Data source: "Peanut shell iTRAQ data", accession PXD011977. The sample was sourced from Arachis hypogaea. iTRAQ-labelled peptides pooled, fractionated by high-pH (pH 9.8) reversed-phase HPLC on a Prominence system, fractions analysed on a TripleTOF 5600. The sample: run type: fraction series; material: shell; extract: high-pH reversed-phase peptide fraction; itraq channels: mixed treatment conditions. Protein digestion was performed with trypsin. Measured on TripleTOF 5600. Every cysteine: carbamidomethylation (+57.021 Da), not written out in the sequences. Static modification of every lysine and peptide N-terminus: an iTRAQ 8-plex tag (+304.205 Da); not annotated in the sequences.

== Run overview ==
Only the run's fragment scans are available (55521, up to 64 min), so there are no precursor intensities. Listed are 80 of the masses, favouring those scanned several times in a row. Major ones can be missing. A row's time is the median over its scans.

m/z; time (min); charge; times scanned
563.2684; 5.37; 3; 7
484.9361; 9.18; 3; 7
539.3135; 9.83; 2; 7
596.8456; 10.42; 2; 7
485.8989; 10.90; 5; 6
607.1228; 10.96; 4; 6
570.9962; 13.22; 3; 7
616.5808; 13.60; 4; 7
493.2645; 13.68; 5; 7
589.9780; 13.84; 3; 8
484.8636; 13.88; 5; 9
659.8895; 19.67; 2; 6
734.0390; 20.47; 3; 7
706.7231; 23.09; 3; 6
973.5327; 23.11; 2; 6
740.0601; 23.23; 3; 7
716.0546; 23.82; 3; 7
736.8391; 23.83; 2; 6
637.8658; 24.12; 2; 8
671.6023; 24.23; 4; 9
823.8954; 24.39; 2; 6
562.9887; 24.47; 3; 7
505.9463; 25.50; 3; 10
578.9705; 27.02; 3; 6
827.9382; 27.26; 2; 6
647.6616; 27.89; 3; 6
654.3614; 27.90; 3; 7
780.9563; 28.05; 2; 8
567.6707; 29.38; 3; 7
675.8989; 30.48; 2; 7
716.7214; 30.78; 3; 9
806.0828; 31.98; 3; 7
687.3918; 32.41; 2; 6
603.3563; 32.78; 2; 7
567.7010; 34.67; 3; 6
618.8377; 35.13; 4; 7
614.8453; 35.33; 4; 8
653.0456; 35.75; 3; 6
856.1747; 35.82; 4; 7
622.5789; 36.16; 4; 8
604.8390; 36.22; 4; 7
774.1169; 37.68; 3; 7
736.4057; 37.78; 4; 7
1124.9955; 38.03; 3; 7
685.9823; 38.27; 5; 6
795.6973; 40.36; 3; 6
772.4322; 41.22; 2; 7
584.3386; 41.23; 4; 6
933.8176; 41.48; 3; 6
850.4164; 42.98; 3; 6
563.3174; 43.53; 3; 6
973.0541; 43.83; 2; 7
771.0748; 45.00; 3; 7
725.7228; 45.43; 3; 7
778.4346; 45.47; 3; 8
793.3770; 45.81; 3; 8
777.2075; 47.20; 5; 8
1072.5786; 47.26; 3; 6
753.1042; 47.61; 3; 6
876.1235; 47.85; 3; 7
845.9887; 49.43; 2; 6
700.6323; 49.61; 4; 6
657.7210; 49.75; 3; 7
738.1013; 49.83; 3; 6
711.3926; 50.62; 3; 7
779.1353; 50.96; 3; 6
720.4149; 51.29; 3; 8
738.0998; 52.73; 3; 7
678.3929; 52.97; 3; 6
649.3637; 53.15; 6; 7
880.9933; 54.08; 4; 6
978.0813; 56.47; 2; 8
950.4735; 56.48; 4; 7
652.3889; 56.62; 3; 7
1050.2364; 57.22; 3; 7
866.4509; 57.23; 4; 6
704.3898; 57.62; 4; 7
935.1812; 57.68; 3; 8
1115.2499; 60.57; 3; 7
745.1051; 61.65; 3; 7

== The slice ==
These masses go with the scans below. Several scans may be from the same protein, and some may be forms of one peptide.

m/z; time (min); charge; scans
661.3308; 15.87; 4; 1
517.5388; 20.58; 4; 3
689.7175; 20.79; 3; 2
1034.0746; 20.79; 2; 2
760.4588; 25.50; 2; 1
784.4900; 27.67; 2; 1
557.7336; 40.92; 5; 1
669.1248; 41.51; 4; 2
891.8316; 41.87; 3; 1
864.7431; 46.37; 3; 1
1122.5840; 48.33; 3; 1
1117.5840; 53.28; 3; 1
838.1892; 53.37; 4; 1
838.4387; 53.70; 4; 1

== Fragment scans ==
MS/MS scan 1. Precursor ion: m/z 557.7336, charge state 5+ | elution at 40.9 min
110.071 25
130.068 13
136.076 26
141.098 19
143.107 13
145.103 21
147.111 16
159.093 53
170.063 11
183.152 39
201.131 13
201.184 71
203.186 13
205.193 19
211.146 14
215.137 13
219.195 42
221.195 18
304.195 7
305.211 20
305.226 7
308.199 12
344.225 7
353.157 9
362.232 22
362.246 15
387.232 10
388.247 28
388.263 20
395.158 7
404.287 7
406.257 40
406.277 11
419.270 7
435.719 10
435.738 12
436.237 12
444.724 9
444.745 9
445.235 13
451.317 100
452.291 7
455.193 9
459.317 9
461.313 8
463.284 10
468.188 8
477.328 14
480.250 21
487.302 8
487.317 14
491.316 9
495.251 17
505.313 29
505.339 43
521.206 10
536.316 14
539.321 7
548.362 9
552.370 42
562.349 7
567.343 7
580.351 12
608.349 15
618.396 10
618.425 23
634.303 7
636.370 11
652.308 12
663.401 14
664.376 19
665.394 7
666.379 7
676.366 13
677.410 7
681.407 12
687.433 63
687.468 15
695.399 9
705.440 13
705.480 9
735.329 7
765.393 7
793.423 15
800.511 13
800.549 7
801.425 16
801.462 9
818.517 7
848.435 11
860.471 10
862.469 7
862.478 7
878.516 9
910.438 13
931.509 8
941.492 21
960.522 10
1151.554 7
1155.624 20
Top candidate: TVLSLPPIIN(+0.98)GAHSAITLETK
Reliability: fairly confident
Protein: phenylalanine--tRNA ligase (Ahy_A01g000278, A0A445EJS6)
Annotated peaks: 451.317 [y(1)], 552.370 [y(2)], 681.407 [y(3)], 406.257 [b(1)], 505.339 [b(2)], 618.425 [b(3)], 705.440 [b(4)], 818.517 [b(5)], 663.401 [y(3)-H2O], 664.376 [y(3)-NH3], 878.516 [y(5)-NH3], 487.317 [b(2)-H2O], 687.433 [b(4)-H2O], 800.511 [b(5)-H2O], 801.462 [b(13)-NH3++], 477.328 [a(2)], 353.157 [int GAHS], 110.071 [immonium H], 305.211 [cleaved tag]

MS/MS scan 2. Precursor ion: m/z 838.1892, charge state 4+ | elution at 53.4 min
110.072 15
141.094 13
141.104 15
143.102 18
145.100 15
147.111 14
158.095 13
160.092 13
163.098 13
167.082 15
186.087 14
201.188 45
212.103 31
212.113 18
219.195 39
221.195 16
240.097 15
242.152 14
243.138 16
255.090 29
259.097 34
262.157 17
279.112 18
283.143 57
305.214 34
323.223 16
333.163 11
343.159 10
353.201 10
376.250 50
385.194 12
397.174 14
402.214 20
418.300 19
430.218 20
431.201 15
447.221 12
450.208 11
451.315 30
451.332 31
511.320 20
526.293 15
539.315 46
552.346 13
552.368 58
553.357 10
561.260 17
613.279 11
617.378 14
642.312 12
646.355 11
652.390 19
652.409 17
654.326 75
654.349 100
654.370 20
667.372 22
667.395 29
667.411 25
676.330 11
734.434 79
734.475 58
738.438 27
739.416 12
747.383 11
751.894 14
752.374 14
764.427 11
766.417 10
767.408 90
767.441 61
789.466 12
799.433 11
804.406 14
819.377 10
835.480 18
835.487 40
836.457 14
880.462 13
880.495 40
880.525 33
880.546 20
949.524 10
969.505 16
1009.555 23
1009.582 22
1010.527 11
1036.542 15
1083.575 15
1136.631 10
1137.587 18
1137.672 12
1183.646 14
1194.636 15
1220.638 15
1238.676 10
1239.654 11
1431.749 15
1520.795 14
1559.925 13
Top candidate: AYDLLEQTPNAFMLQQFSNPANTK
Reliability: fairly confident
Protein: Cysteine synthase (Ahy_B04g072149, A0A444ZMJ6)
Annotated peaks: 451.315 [y(1)], 552.368 [y(2)], 376.250 [b(1)], 539.315 [b(2)], 654.349 [b(3)], 880.495 [b(5)], 1009.555 [b(6)], 1137.587 [b(7)], 1238.676 [b(8)], 1520.795 [b(11)], 767.408 [y(11)-H2O++], 1220.638 [b(8)-H2O], 1431.749 [b(10)-H2O], 511.320 [a(2)], 283.143 [int PNA], 305.214 [cleaved tag]

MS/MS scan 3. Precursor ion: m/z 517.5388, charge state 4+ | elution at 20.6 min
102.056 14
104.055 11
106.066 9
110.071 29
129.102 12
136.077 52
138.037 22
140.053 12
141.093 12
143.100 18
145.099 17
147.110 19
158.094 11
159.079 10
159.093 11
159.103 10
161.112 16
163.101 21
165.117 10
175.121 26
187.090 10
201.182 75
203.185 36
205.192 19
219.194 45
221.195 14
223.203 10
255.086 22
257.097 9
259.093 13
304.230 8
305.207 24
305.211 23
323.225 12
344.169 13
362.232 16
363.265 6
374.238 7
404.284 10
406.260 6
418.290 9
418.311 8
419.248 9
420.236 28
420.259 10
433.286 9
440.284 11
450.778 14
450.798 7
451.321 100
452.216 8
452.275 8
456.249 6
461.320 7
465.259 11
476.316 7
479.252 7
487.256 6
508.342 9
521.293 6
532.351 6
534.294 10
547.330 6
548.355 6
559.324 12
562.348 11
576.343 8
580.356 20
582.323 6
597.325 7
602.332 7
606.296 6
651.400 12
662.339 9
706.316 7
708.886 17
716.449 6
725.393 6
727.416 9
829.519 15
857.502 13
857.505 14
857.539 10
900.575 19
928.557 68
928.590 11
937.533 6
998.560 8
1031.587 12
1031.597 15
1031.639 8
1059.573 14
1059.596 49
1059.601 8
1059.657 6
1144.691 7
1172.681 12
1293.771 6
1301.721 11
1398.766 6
Top candidate: DRPALAMIEDAEK
Reliability: confident
Protein: Cysteine synthase (Ahy_B04g072149, A0A444ZMJ6)
Annotated peaks: 451.321 [y(1)], 580.356 [y(2)], 651.400 [y(3)], 420.236 [b(1)], 576.343 [b(2)], 857.505 [b(5)], 928.557 [b(6)], 1059.596 [b(7)], 1172.681 [b(8)], 1301.721 [b(9)], 708.886 [b(10)++], 562.348 [y(2)-H2O], 559.324 [b(2)-NH3], 727.416 [b(4)-NH3], 420.259 [b(5)-H2O++], 521.293 [b(7)-H2O++], 548.355 [a(2)], 829.519 [a(5)], 1031.597 [a(7)], 1144.691 [a(8)], 102.056 [immonium E], 104.055 [immonium M]

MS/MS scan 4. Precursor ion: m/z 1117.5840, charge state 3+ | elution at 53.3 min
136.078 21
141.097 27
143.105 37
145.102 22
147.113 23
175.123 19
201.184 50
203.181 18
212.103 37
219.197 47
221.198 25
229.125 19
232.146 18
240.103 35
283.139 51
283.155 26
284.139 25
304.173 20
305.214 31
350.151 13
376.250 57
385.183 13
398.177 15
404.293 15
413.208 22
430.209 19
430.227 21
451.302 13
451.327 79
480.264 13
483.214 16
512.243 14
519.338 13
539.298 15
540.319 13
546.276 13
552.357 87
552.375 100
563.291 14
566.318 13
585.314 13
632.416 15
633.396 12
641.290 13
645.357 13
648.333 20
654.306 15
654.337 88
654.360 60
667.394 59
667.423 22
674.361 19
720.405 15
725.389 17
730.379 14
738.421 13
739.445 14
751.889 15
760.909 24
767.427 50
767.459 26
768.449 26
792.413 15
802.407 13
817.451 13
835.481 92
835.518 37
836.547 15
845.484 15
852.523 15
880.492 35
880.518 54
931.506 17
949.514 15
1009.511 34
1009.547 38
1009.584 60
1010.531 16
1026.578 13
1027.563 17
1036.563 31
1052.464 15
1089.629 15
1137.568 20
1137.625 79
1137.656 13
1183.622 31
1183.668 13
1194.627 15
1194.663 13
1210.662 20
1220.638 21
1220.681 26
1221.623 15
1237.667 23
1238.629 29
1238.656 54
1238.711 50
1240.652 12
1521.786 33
Against scan 2, the neutral mass is about 1.00 Da heavier. Shared peaks include scan 2's b(1), b(3), b(6), b(8), y(1) and y(2).
Top candidate: AYDLLEQTPNAFMLQQFSNPAN(+0.98)TK
Reliability: confident
Protein: Cysteine synthase (Ahy_B04g072149, A0A444ZMJ6)
Annotated peaks: 451.327 [y(1)], 552.375 [y(2)], 667.394 [y(3)], 738.421 [y(4)], 835.481 [y(5)], 949.514 [y(6)], 1036.563 [y(7)], 1183.622 [y(8)], 376.250 [b(1)], 654.337 [b(3)], 767.427 [b(4)], 880.518 [b(5)], 1009.547 [b(6)], 1137.625 [b(7)], 1238.656 [b(8)], 720.405 [y(4)-H2O], 931.506 [y(6)-H2O], 1220.638 [b(8)-H2O], 1221.623 [b(8)-NH3], 1210.662 [a(8)], 283.139 [int PNA], 350.151 [int AFM], 430.209 [int PNAF], 136.078 [immonium Y], 305.214 [cleaved tag]

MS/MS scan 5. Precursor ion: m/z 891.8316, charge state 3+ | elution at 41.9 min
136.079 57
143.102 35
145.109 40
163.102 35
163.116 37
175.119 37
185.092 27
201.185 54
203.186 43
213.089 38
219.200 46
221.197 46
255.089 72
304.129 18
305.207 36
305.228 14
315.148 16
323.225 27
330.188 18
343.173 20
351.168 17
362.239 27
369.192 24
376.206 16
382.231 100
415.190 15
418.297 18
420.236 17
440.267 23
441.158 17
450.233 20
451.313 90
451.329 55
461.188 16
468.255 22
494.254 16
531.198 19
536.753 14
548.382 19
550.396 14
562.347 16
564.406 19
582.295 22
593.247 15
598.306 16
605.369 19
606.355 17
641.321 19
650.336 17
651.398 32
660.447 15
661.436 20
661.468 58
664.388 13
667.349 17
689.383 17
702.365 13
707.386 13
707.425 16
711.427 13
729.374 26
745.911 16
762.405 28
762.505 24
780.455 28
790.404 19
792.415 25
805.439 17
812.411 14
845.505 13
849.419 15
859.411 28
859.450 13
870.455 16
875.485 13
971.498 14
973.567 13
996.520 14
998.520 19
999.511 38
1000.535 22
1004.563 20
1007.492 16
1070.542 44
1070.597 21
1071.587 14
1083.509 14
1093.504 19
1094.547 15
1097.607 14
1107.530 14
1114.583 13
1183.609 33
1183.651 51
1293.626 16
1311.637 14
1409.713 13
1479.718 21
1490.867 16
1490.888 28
Top candidate: GPFTYEALPPSSVNFTPLK
Reliability: confident
Protein: phenylalanine--tRNA ligase (Ahy_A01g000278, A0A445EJS6)
Annotated peaks: 451.313 [y(1)], 564.406 [y(2)], 661.468 [y(3)], 762.505 [y(4)], 605.369 [y(8)++], 1490.867 [y(11)], 362.239 [b(1)], 606.355 [b(3)], 870.455 [b(5)], 999.511 [b(6)], 1070.542 [b(7)], 1183.651 [b(8)], 689.383 [b(4)-H2O]

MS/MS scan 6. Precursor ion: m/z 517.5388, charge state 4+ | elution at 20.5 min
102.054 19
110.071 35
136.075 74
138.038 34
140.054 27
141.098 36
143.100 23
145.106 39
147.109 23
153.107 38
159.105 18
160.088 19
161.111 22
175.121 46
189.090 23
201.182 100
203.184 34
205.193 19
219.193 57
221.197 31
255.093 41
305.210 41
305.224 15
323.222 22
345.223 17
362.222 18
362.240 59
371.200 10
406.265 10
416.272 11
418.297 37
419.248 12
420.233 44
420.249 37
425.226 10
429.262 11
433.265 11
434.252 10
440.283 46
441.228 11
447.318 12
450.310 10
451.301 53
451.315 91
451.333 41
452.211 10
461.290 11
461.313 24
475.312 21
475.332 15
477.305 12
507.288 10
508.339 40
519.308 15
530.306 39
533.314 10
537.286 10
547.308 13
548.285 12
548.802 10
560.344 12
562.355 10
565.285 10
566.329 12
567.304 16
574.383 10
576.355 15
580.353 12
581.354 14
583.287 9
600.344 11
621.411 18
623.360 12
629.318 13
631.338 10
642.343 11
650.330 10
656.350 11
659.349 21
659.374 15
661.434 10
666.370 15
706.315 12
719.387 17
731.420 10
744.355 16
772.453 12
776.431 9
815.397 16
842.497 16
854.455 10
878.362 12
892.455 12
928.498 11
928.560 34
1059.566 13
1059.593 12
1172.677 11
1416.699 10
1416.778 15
Same precursor as scan 3 and at about the same time. The peaks in common include that scan's b(1), b(6), b(7), b(8), y(1) and y(2).
Top candidate: DRPALAMIEDAEK
Reliability: fairly confident
Protein: Cysteine synthase (Ahy_B04g072149, A0A444ZMJ6)
Annotated peaks: 451.315 [y(1)], 580.353 [y(2)], 420.233 [b(1)], 429.262 [b(5)++], 928.560 [b(6)], 1059.593 [b(7)], 530.306 [b(7)++], 1172.677 [b(8)], 562.355 [y(2)-H2O], 420.249 [b(5)-H2O++], 102.054 [immonium E]

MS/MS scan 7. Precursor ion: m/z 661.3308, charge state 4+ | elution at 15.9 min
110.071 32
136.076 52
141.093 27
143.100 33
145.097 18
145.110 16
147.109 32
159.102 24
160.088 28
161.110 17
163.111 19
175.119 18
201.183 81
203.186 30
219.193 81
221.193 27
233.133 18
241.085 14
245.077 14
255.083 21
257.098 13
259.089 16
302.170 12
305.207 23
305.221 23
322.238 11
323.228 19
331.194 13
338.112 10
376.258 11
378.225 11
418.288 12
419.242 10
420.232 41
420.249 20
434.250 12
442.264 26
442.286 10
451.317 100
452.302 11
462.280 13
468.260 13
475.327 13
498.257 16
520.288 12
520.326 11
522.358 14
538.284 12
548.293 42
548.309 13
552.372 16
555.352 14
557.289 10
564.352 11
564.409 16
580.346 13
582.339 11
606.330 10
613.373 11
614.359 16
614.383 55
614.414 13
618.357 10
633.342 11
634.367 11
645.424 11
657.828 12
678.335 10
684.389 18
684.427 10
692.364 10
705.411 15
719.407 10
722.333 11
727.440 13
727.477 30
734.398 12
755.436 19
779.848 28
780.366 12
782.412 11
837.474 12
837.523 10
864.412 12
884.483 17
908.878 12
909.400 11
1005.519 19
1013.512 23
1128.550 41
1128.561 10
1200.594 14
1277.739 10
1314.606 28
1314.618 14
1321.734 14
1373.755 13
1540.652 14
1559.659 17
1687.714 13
Top candidate: HLEAEEDADEDEEVIYK
Reliability: confident
Protein: phenylalanine--tRNA ligase (Ahy_A01g000278, A0A445EJS6)
Annotated peaks: 451.317 [y(1)], 614.383 [y(2)], 727.477 [y(3)], 442.264 [b(1)], 555.352 [b(2)], 684.389 [b(3)], 755.436 [b(4)], 378.225 [b(4)++], 884.483 [b(5)], 1013.512 [b(6)], 1128.550 [b(7)], 1314.606 [b(9)], 722.333 [b(10)++], 779.848 [b(11)++], 1687.714 [b(12)], 908.878 [b(13)++], 498.257 [b(6)-H2O++], 1540.652 [b(11)-H2O], 727.440 [a(4)], 110.071 [immonium H], 136.076 [immonium Y]

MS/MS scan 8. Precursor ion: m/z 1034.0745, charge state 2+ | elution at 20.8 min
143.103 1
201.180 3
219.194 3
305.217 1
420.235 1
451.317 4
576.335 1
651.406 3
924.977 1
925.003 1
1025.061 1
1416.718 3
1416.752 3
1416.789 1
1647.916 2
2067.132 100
The same neutral mass as scan 3, in a different charge state and at about the same time. The peaks in common include that scan's b(1), b(2), y(1) and y(3).
Top candidate: DRPALAMIEDAEK
Reliability: fairly confident
Protein: Cysteine synthase (Ahy_B04g072149, A0A444ZMJ6)
Annotated peaks: 451.317 [y(1)], 651.406 [y(3)], 1647.916 [y(12)], 420.235 [b(1)], 576.335 [b(2)], 1416.752 [b(10)], 1025.061 [prec-H2O++], 2067.132 [prec]

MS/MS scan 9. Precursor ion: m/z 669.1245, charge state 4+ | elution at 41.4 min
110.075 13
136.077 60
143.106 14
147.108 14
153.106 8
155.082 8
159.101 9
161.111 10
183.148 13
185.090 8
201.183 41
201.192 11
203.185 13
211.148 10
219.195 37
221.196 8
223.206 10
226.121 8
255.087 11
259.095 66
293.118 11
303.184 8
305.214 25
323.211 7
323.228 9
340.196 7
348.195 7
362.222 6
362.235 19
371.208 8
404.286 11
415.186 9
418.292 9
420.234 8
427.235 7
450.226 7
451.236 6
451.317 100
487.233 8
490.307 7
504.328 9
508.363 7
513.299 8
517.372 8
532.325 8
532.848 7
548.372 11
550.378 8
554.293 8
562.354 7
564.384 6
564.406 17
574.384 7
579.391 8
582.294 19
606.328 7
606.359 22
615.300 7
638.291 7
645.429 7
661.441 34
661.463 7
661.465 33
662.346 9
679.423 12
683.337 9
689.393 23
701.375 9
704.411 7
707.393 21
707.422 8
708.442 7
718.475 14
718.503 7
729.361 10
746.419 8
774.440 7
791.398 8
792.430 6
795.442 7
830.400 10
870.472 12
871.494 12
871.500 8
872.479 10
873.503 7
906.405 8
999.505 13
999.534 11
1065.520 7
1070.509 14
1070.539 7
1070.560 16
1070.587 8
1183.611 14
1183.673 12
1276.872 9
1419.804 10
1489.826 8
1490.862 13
Same neutral mass as scan 5, in a different charge state. Recurring here: that scan's b(3), b(5), b(6), b(7), y(1), y(2), y(3) and y(11).
Top candidate: GPFTYEALPPSSVNFTPLK
Reliability: confident
Protein: phenylalanine--tRNA ligase (Ahy_A01g000278, A0A445EJS6)
Annotated peaks: 451.317 [y(1)], 564.406 [y(2)], 661.463 [y(3)], 1490.862 [y(11)], 362.235 [b(1)], 606.359 [b(3)], 707.393 [b(4)], 870.472 [b(5)], 999.505 [b(6)], 1070.539 [b(7)], 1183.611 [b(8)], 689.393 [b(4)-H2O], 582.294 [int PPSSVN], 136.077 [immonium Y], 305.214 [cleaved tag]

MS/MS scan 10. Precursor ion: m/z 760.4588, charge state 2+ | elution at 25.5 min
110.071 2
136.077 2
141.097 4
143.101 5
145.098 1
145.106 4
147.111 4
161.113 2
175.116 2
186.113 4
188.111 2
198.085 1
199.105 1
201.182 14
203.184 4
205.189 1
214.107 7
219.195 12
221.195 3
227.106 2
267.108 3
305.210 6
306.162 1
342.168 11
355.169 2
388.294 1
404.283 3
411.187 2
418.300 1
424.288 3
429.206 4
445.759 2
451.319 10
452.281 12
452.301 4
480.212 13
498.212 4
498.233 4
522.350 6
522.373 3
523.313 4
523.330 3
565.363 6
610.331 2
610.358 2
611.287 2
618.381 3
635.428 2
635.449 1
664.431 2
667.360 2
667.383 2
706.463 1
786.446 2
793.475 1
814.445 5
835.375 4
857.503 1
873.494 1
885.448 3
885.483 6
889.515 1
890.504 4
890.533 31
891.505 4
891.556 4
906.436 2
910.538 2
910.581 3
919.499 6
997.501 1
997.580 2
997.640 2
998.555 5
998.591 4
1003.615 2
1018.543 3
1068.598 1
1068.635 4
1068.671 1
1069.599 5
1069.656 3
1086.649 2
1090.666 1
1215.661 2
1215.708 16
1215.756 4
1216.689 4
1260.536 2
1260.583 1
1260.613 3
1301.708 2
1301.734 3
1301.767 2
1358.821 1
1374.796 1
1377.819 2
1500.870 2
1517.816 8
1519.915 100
Top candidate: FASGFAIAK
Reliability: confident
Protein: Dirigent protein (Ahy_A03g016056, A0A445E253)
Annotated peaks: 451.319 [y(1)], 522.350 [y(2)], 635.449 [y(3)], 706.463 [y(4)], 910.581 [y(6)], 997.580 [y(7)], 1068.635 [y(8)], 452.281 [b(1)], 523.313 [b(2)], 610.358 [b(3)], 667.383 [b(4)], 814.445 [b(5)], 885.483 [b(6)], 998.555 [b(7)], 1069.599 [b(8)], 424.288 [a(1)], 786.446 [a(5)], 1519.915 [prec]

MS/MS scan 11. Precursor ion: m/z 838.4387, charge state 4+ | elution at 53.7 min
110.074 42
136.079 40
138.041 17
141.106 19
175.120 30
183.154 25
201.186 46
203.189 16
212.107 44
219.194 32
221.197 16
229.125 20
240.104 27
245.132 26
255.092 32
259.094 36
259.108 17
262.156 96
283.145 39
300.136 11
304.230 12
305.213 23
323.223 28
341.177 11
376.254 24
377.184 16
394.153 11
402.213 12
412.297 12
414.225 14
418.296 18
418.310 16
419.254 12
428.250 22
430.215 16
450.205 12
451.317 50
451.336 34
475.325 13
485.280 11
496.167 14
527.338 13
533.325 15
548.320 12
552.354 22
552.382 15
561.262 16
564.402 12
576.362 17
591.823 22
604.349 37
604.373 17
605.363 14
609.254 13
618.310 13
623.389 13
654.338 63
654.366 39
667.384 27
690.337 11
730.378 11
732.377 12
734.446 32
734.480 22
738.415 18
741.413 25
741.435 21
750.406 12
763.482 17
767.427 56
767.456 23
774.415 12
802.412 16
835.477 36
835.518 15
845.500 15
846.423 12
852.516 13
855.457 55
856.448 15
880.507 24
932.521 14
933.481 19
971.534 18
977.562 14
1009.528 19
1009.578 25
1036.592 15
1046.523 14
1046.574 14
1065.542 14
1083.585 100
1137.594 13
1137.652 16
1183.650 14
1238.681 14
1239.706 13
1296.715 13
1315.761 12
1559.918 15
The same neutral mass as scan 4, in a different charge state and at about the same time. Recurring here: that scan's b(1), b(3), b(4), b(5), b(8), y(1), y(3) and y(5).
Top candidate: AYDLLEQTPNAFMLQQFSNPAN(+0.98)TK
Reliability: fairly confident
Protein: Cysteine synthase (Ahy_B04g072149, A0A444ZMJ6)
Annotated peaks: 451.317 [y(1)], 667.384 [y(3)], 835.477 [y(5)], 1183.650 [y(8)], 376.254 [b(1)], 654.338 [b(3)], 767.427 [b(4)], 880.507 [b(5)], 1137.594 [b(7)], 1238.681 [b(8)], 852.516 [a(5)], 305.213 [cleaved tag]

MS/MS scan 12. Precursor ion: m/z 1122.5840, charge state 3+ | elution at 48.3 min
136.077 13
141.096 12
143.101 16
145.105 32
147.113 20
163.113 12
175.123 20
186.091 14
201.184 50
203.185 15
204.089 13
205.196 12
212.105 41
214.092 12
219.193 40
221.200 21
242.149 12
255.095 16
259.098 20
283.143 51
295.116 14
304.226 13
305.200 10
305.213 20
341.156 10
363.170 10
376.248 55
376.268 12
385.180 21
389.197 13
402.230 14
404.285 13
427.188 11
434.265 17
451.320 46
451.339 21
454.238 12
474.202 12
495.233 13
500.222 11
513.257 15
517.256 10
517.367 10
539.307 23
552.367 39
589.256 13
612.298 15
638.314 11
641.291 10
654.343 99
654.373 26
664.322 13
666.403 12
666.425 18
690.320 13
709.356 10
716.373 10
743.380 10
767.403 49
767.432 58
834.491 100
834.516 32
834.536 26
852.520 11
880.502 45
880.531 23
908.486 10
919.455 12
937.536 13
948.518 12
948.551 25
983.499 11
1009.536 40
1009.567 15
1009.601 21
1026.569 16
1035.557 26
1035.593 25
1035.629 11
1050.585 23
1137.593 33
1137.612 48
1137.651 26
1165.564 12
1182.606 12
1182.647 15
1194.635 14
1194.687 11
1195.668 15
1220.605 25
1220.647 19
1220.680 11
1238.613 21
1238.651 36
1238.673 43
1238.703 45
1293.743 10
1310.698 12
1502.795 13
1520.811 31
Against scan 2, this peptide measures about 16.00 Da heavier. Shared peaks include scan 2's b(3), b(5), b(6), b(7), b(8), b(11), y(1) and y(2).
Top candidate: AYDLLEQTPNAFM(+15.99)LQQFSNPANTK
Reliability: confident
Protein: Cysteine synthase (Ahy_B04g072149, A0A444ZMJ6)
Annotated peaks: 451.320 [y(1)], 552.367 [y(2)], 666.403 [y(3)], 834.491 [y(5)], 948.551 [y(6)], 1035.557 [y(7)], 1182.647 [y(8)], 1310.698 [y(9)], 376.248 [b(1)], 539.307 [b(2)], 654.343 [b(3)], 767.432 [b(4)], 880.502 [b(5)], 1009.536 [b(6)], 1137.612 [b(7)], 1238.651 [b(8)], 1520.811 [b(11)], 1220.647 [b(8)-H2O], 1502.795 [b(11)-H2O], 136.077 [immonium Y], 305.213 [cleaved tag]

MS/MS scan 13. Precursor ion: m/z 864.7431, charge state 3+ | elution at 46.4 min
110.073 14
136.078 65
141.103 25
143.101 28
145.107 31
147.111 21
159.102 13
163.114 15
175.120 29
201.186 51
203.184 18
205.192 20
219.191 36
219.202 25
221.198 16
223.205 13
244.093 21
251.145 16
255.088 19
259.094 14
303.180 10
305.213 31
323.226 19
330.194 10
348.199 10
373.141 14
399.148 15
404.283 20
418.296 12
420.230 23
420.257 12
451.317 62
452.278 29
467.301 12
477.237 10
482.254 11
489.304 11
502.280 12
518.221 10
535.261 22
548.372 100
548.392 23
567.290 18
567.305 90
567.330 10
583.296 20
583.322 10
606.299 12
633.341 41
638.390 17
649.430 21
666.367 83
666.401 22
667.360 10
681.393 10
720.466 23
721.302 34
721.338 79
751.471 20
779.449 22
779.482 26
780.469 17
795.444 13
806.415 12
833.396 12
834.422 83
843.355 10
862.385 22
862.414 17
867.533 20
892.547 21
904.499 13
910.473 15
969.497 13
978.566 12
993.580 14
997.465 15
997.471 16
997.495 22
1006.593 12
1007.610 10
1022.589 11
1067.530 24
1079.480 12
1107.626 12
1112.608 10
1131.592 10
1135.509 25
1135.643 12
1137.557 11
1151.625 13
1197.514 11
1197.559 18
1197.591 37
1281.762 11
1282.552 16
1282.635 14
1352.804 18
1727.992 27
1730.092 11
Top candidate: DADDIYAEIFGSEGGDVGSSGAR
Reliability: confident
Protein: J domain-containing protein (Ahy_B05g076273, A0A444Z2Z4)
Annotated peaks: 175.120 [y(1)], 303.180 [y(3)], 477.237 [y(5)], 633.341 [y(7)], 862.414 [y(10)], 1135.509 [y(13)], 1282.552 [y(14)], 606.299 [b(3)], 721.338 [b(4)], 834.422 [b(5)], 997.471 [b(6)], 1197.559 [b(8)], 136.078 [immonium Y], 305.213 [cleaved tag]

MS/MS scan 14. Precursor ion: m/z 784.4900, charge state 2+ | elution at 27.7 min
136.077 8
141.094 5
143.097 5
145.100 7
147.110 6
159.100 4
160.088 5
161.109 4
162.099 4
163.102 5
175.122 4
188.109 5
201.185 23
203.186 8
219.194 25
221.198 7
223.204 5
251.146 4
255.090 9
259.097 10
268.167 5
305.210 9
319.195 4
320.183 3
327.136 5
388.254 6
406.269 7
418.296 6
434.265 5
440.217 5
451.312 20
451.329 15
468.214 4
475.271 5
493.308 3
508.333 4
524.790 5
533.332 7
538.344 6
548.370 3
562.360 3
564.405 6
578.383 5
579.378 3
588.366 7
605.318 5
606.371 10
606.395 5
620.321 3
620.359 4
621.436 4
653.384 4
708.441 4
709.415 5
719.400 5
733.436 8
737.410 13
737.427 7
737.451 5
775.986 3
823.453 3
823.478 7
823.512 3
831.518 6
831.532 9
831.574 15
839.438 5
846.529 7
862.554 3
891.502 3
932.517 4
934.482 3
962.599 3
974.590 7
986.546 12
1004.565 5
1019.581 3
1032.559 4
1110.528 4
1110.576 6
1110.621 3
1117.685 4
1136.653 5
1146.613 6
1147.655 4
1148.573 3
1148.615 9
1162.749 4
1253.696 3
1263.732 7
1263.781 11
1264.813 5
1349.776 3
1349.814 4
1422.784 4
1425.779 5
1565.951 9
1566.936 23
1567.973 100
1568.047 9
Top candidate: TSLMPGILK
Reliability: fairly confident
Protein: phenylalanine--tRNA ligase (Ahy_A01g000278, A0A445EJS6)
Annotated peaks: 451.312 [y(1)], 564.405 [y(2)], 831.574 [y(5)], 962.599 [y(6)], 538.344 [y(7)++], 606.371 [b(3)], 737.410 [b(4)], 891.502 [b(6)], 1004.565 [b(7)], 588.366 [b(3)-H2O], 719.400 [b(4)-H2O], 986.546 [b(7)-H2O], 578.383 [a(3)], 709.415 [a(4)], 775.986 [prec-NH3++], 1567.973 [prec], 305.210 [cleaved tag]

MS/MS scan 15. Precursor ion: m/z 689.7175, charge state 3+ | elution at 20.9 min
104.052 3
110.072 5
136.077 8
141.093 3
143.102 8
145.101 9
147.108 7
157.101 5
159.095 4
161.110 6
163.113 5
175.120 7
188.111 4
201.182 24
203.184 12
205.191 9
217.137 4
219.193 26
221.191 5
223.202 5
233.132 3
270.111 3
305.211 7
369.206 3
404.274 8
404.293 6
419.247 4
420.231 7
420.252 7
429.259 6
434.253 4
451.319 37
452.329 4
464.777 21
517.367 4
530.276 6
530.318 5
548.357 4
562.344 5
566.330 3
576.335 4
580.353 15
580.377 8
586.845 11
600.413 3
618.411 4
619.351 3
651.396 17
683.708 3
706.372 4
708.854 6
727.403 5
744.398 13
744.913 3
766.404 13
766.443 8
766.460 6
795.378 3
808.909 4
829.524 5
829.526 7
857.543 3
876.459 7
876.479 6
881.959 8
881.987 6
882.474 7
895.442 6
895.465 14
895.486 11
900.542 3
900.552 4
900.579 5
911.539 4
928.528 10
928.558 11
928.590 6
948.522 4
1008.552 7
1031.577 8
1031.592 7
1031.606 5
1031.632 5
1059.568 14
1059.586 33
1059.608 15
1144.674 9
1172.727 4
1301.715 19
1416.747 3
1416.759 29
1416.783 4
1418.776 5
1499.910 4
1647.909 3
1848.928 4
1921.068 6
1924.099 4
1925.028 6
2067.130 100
The same neutral mass as scan 8, at another charge and at about the same time. The peaks in common include that scan's b(1), b(2), b(10), y(1), y(3) and y(12).
Top candidate: DRPALAMIEDAEK
Reliability: confident
Protein: Cysteine synthase (Ahy_B04g072149, A0A444ZMJ6)
Annotated peaks: 451.319 [y(1)], 580.353 [y(2)], 651.396 [y(3)], 895.465 [y(5)], 1008.552 [y(6)], 1647.909 [y(12)], 420.231 [b(1)], 576.335 [b(2)], 429.259 [b(5)++], 928.558 [b(6)], 464.777 [b(6)++], 1059.586 [b(7)], 586.845 [b(8)++], 1301.715 [b(9)], 1416.747 [b(10)], 744.398 [b(11)++], 808.909 [b(12)++], 562.344 [y(2)-H2O], 727.403 [b(4)-NH3], 420.252 [b(5)-H2O++], 911.539 [b(6)-NH3], 900.552 [a(6)], 1031.592 [a(7)], 683.708 [prec-H2O+++], 2067.130 [prec], 104.052 [immonium M], 305.211 [cleaved tag]

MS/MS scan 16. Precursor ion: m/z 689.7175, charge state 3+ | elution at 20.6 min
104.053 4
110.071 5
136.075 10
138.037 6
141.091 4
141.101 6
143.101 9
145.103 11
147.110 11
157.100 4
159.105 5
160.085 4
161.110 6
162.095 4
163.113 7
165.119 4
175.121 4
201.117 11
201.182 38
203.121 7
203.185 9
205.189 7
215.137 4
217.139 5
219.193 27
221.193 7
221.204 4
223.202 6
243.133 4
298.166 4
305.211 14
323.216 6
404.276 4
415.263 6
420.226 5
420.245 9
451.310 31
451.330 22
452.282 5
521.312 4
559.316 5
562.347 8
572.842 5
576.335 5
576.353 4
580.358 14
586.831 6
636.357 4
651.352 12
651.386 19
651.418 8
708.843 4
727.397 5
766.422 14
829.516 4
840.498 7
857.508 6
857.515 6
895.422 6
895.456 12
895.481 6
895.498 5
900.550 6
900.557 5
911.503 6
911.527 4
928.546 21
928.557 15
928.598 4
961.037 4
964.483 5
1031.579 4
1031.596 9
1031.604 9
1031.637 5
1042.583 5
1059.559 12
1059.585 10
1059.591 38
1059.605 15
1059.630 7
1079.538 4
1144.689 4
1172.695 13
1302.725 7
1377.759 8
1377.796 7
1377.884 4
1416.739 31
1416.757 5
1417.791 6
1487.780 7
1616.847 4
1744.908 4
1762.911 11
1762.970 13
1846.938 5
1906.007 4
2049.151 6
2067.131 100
Same precursor as scan 15 and at about the same time. Shared peaks include scan 15's b(6), b(7), b(8)++, b(10), y(1), y(2), y(3) and y(5).
Top candidate: DRPALAMIEDAEK
Reliability: confident
Protein: Cysteine synthase (Ahy_B04g072149, A0A444ZMJ6)
Annotated peaks: 451.310 [y(1)], 580.358 [y(2)], 651.386 [y(3)], 766.422 [y(4)], 895.456 [y(5)], 420.245 [b(1)], 576.335 [b(2)], 857.515 [b(5)], 928.546 [b(6)], 1059.591 [b(7)], 1172.695 [b(8)], 586.831 [b(8)++], 651.352 [b(9)++], 1416.739 [b(10)], 1487.780 [b(11)], 1616.847 [b(12)], 562.347 [y(2)-H2O], 559.316 [b(2)-NH3], 727.397 [b(4)-NH3], 840.498 [b(5)-NH3], 911.527 [b(6)-NH3], 1042.583 [b(7)-NH3], 829.516 [a(5)], 900.550 [a(6)], 1031.596 [a(7)], 2067.131 [prec], 104.053 [immonium M], 305.211 [cleaved tag]

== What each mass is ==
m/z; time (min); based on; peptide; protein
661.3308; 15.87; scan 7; HLEAEEDADEDEEVIYK; phenylalanine--tRNA ligase (A0A445EJS6)
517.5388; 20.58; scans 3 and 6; DRPALAMIEDAEK; Cysteine synthase (A0A444ZMJ6)
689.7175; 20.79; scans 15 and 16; DRPALAMIEDAEK; Cysteine synthase (A0A444ZMJ6)
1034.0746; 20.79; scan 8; DRPALAMIEDAEK; Cysteine synthase (A0A444ZMJ6)
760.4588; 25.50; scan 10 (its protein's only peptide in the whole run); FASGFAIAK; Dirigent protein (A0A445E253) (rests on one peptide)
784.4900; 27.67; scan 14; TSLMPGILK; phenylalanine--tRNA ligase (A0A445EJS6)
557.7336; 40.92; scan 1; TVLSLPPIIN(+0.98)GAHSAITLETK; phenylalanine--tRNA ligase (A0A445EJS6)
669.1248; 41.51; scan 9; GPFTYEALPPSSVNFTPLK; phenylalanine--tRNA ligase (A0A445EJS6)
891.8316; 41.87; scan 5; GPFTYEALPPSSVNFTPLK; phenylalanine--tRNA ligase (A0A445EJS6)
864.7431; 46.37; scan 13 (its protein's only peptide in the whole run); DADDIYAEIFGSEGGDVGSSGAR; J domain-containing protein (A0A444Z2Z4) (rests on one peptide)
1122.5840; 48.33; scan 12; AYDLLEQTPNAFM(+15.99)LQQFSNPANTK; Cysteine synthase (A0A444ZMJ6)
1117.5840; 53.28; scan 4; AYDLLEQTPNAFMLQQFSNPAN(+0.98)TK; Cysteine synthase (A0A444ZMJ6)
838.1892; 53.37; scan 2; AYDLLEQTPNAFMLQQFSNPANTK; Cysteine synthase (A0A444ZMJ6)
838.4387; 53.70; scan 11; AYDLLEQTPNAFMLQQFSNPAN(+0.98)TK; Cysteine synthase (A0A444ZMJ6)

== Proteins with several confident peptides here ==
- Scans 1, 5, 7, 9 and 14: 4 peptides of phenylalanine--tRNA ligase (Ahy_A01g000278, A0A445EJS6). These scans cover residues 50-66, 172-190, 232-252 and 475-483 of its 614 residues.
- Scans 2, 3, 4, 6, 8, 11, 12, 15 and 16: 2 peptides of Cysteine synthase (Ahy_B04g072149, A0A444ZMJ6). These scans cover residues 102-114 and 187-210 of its 383 residues.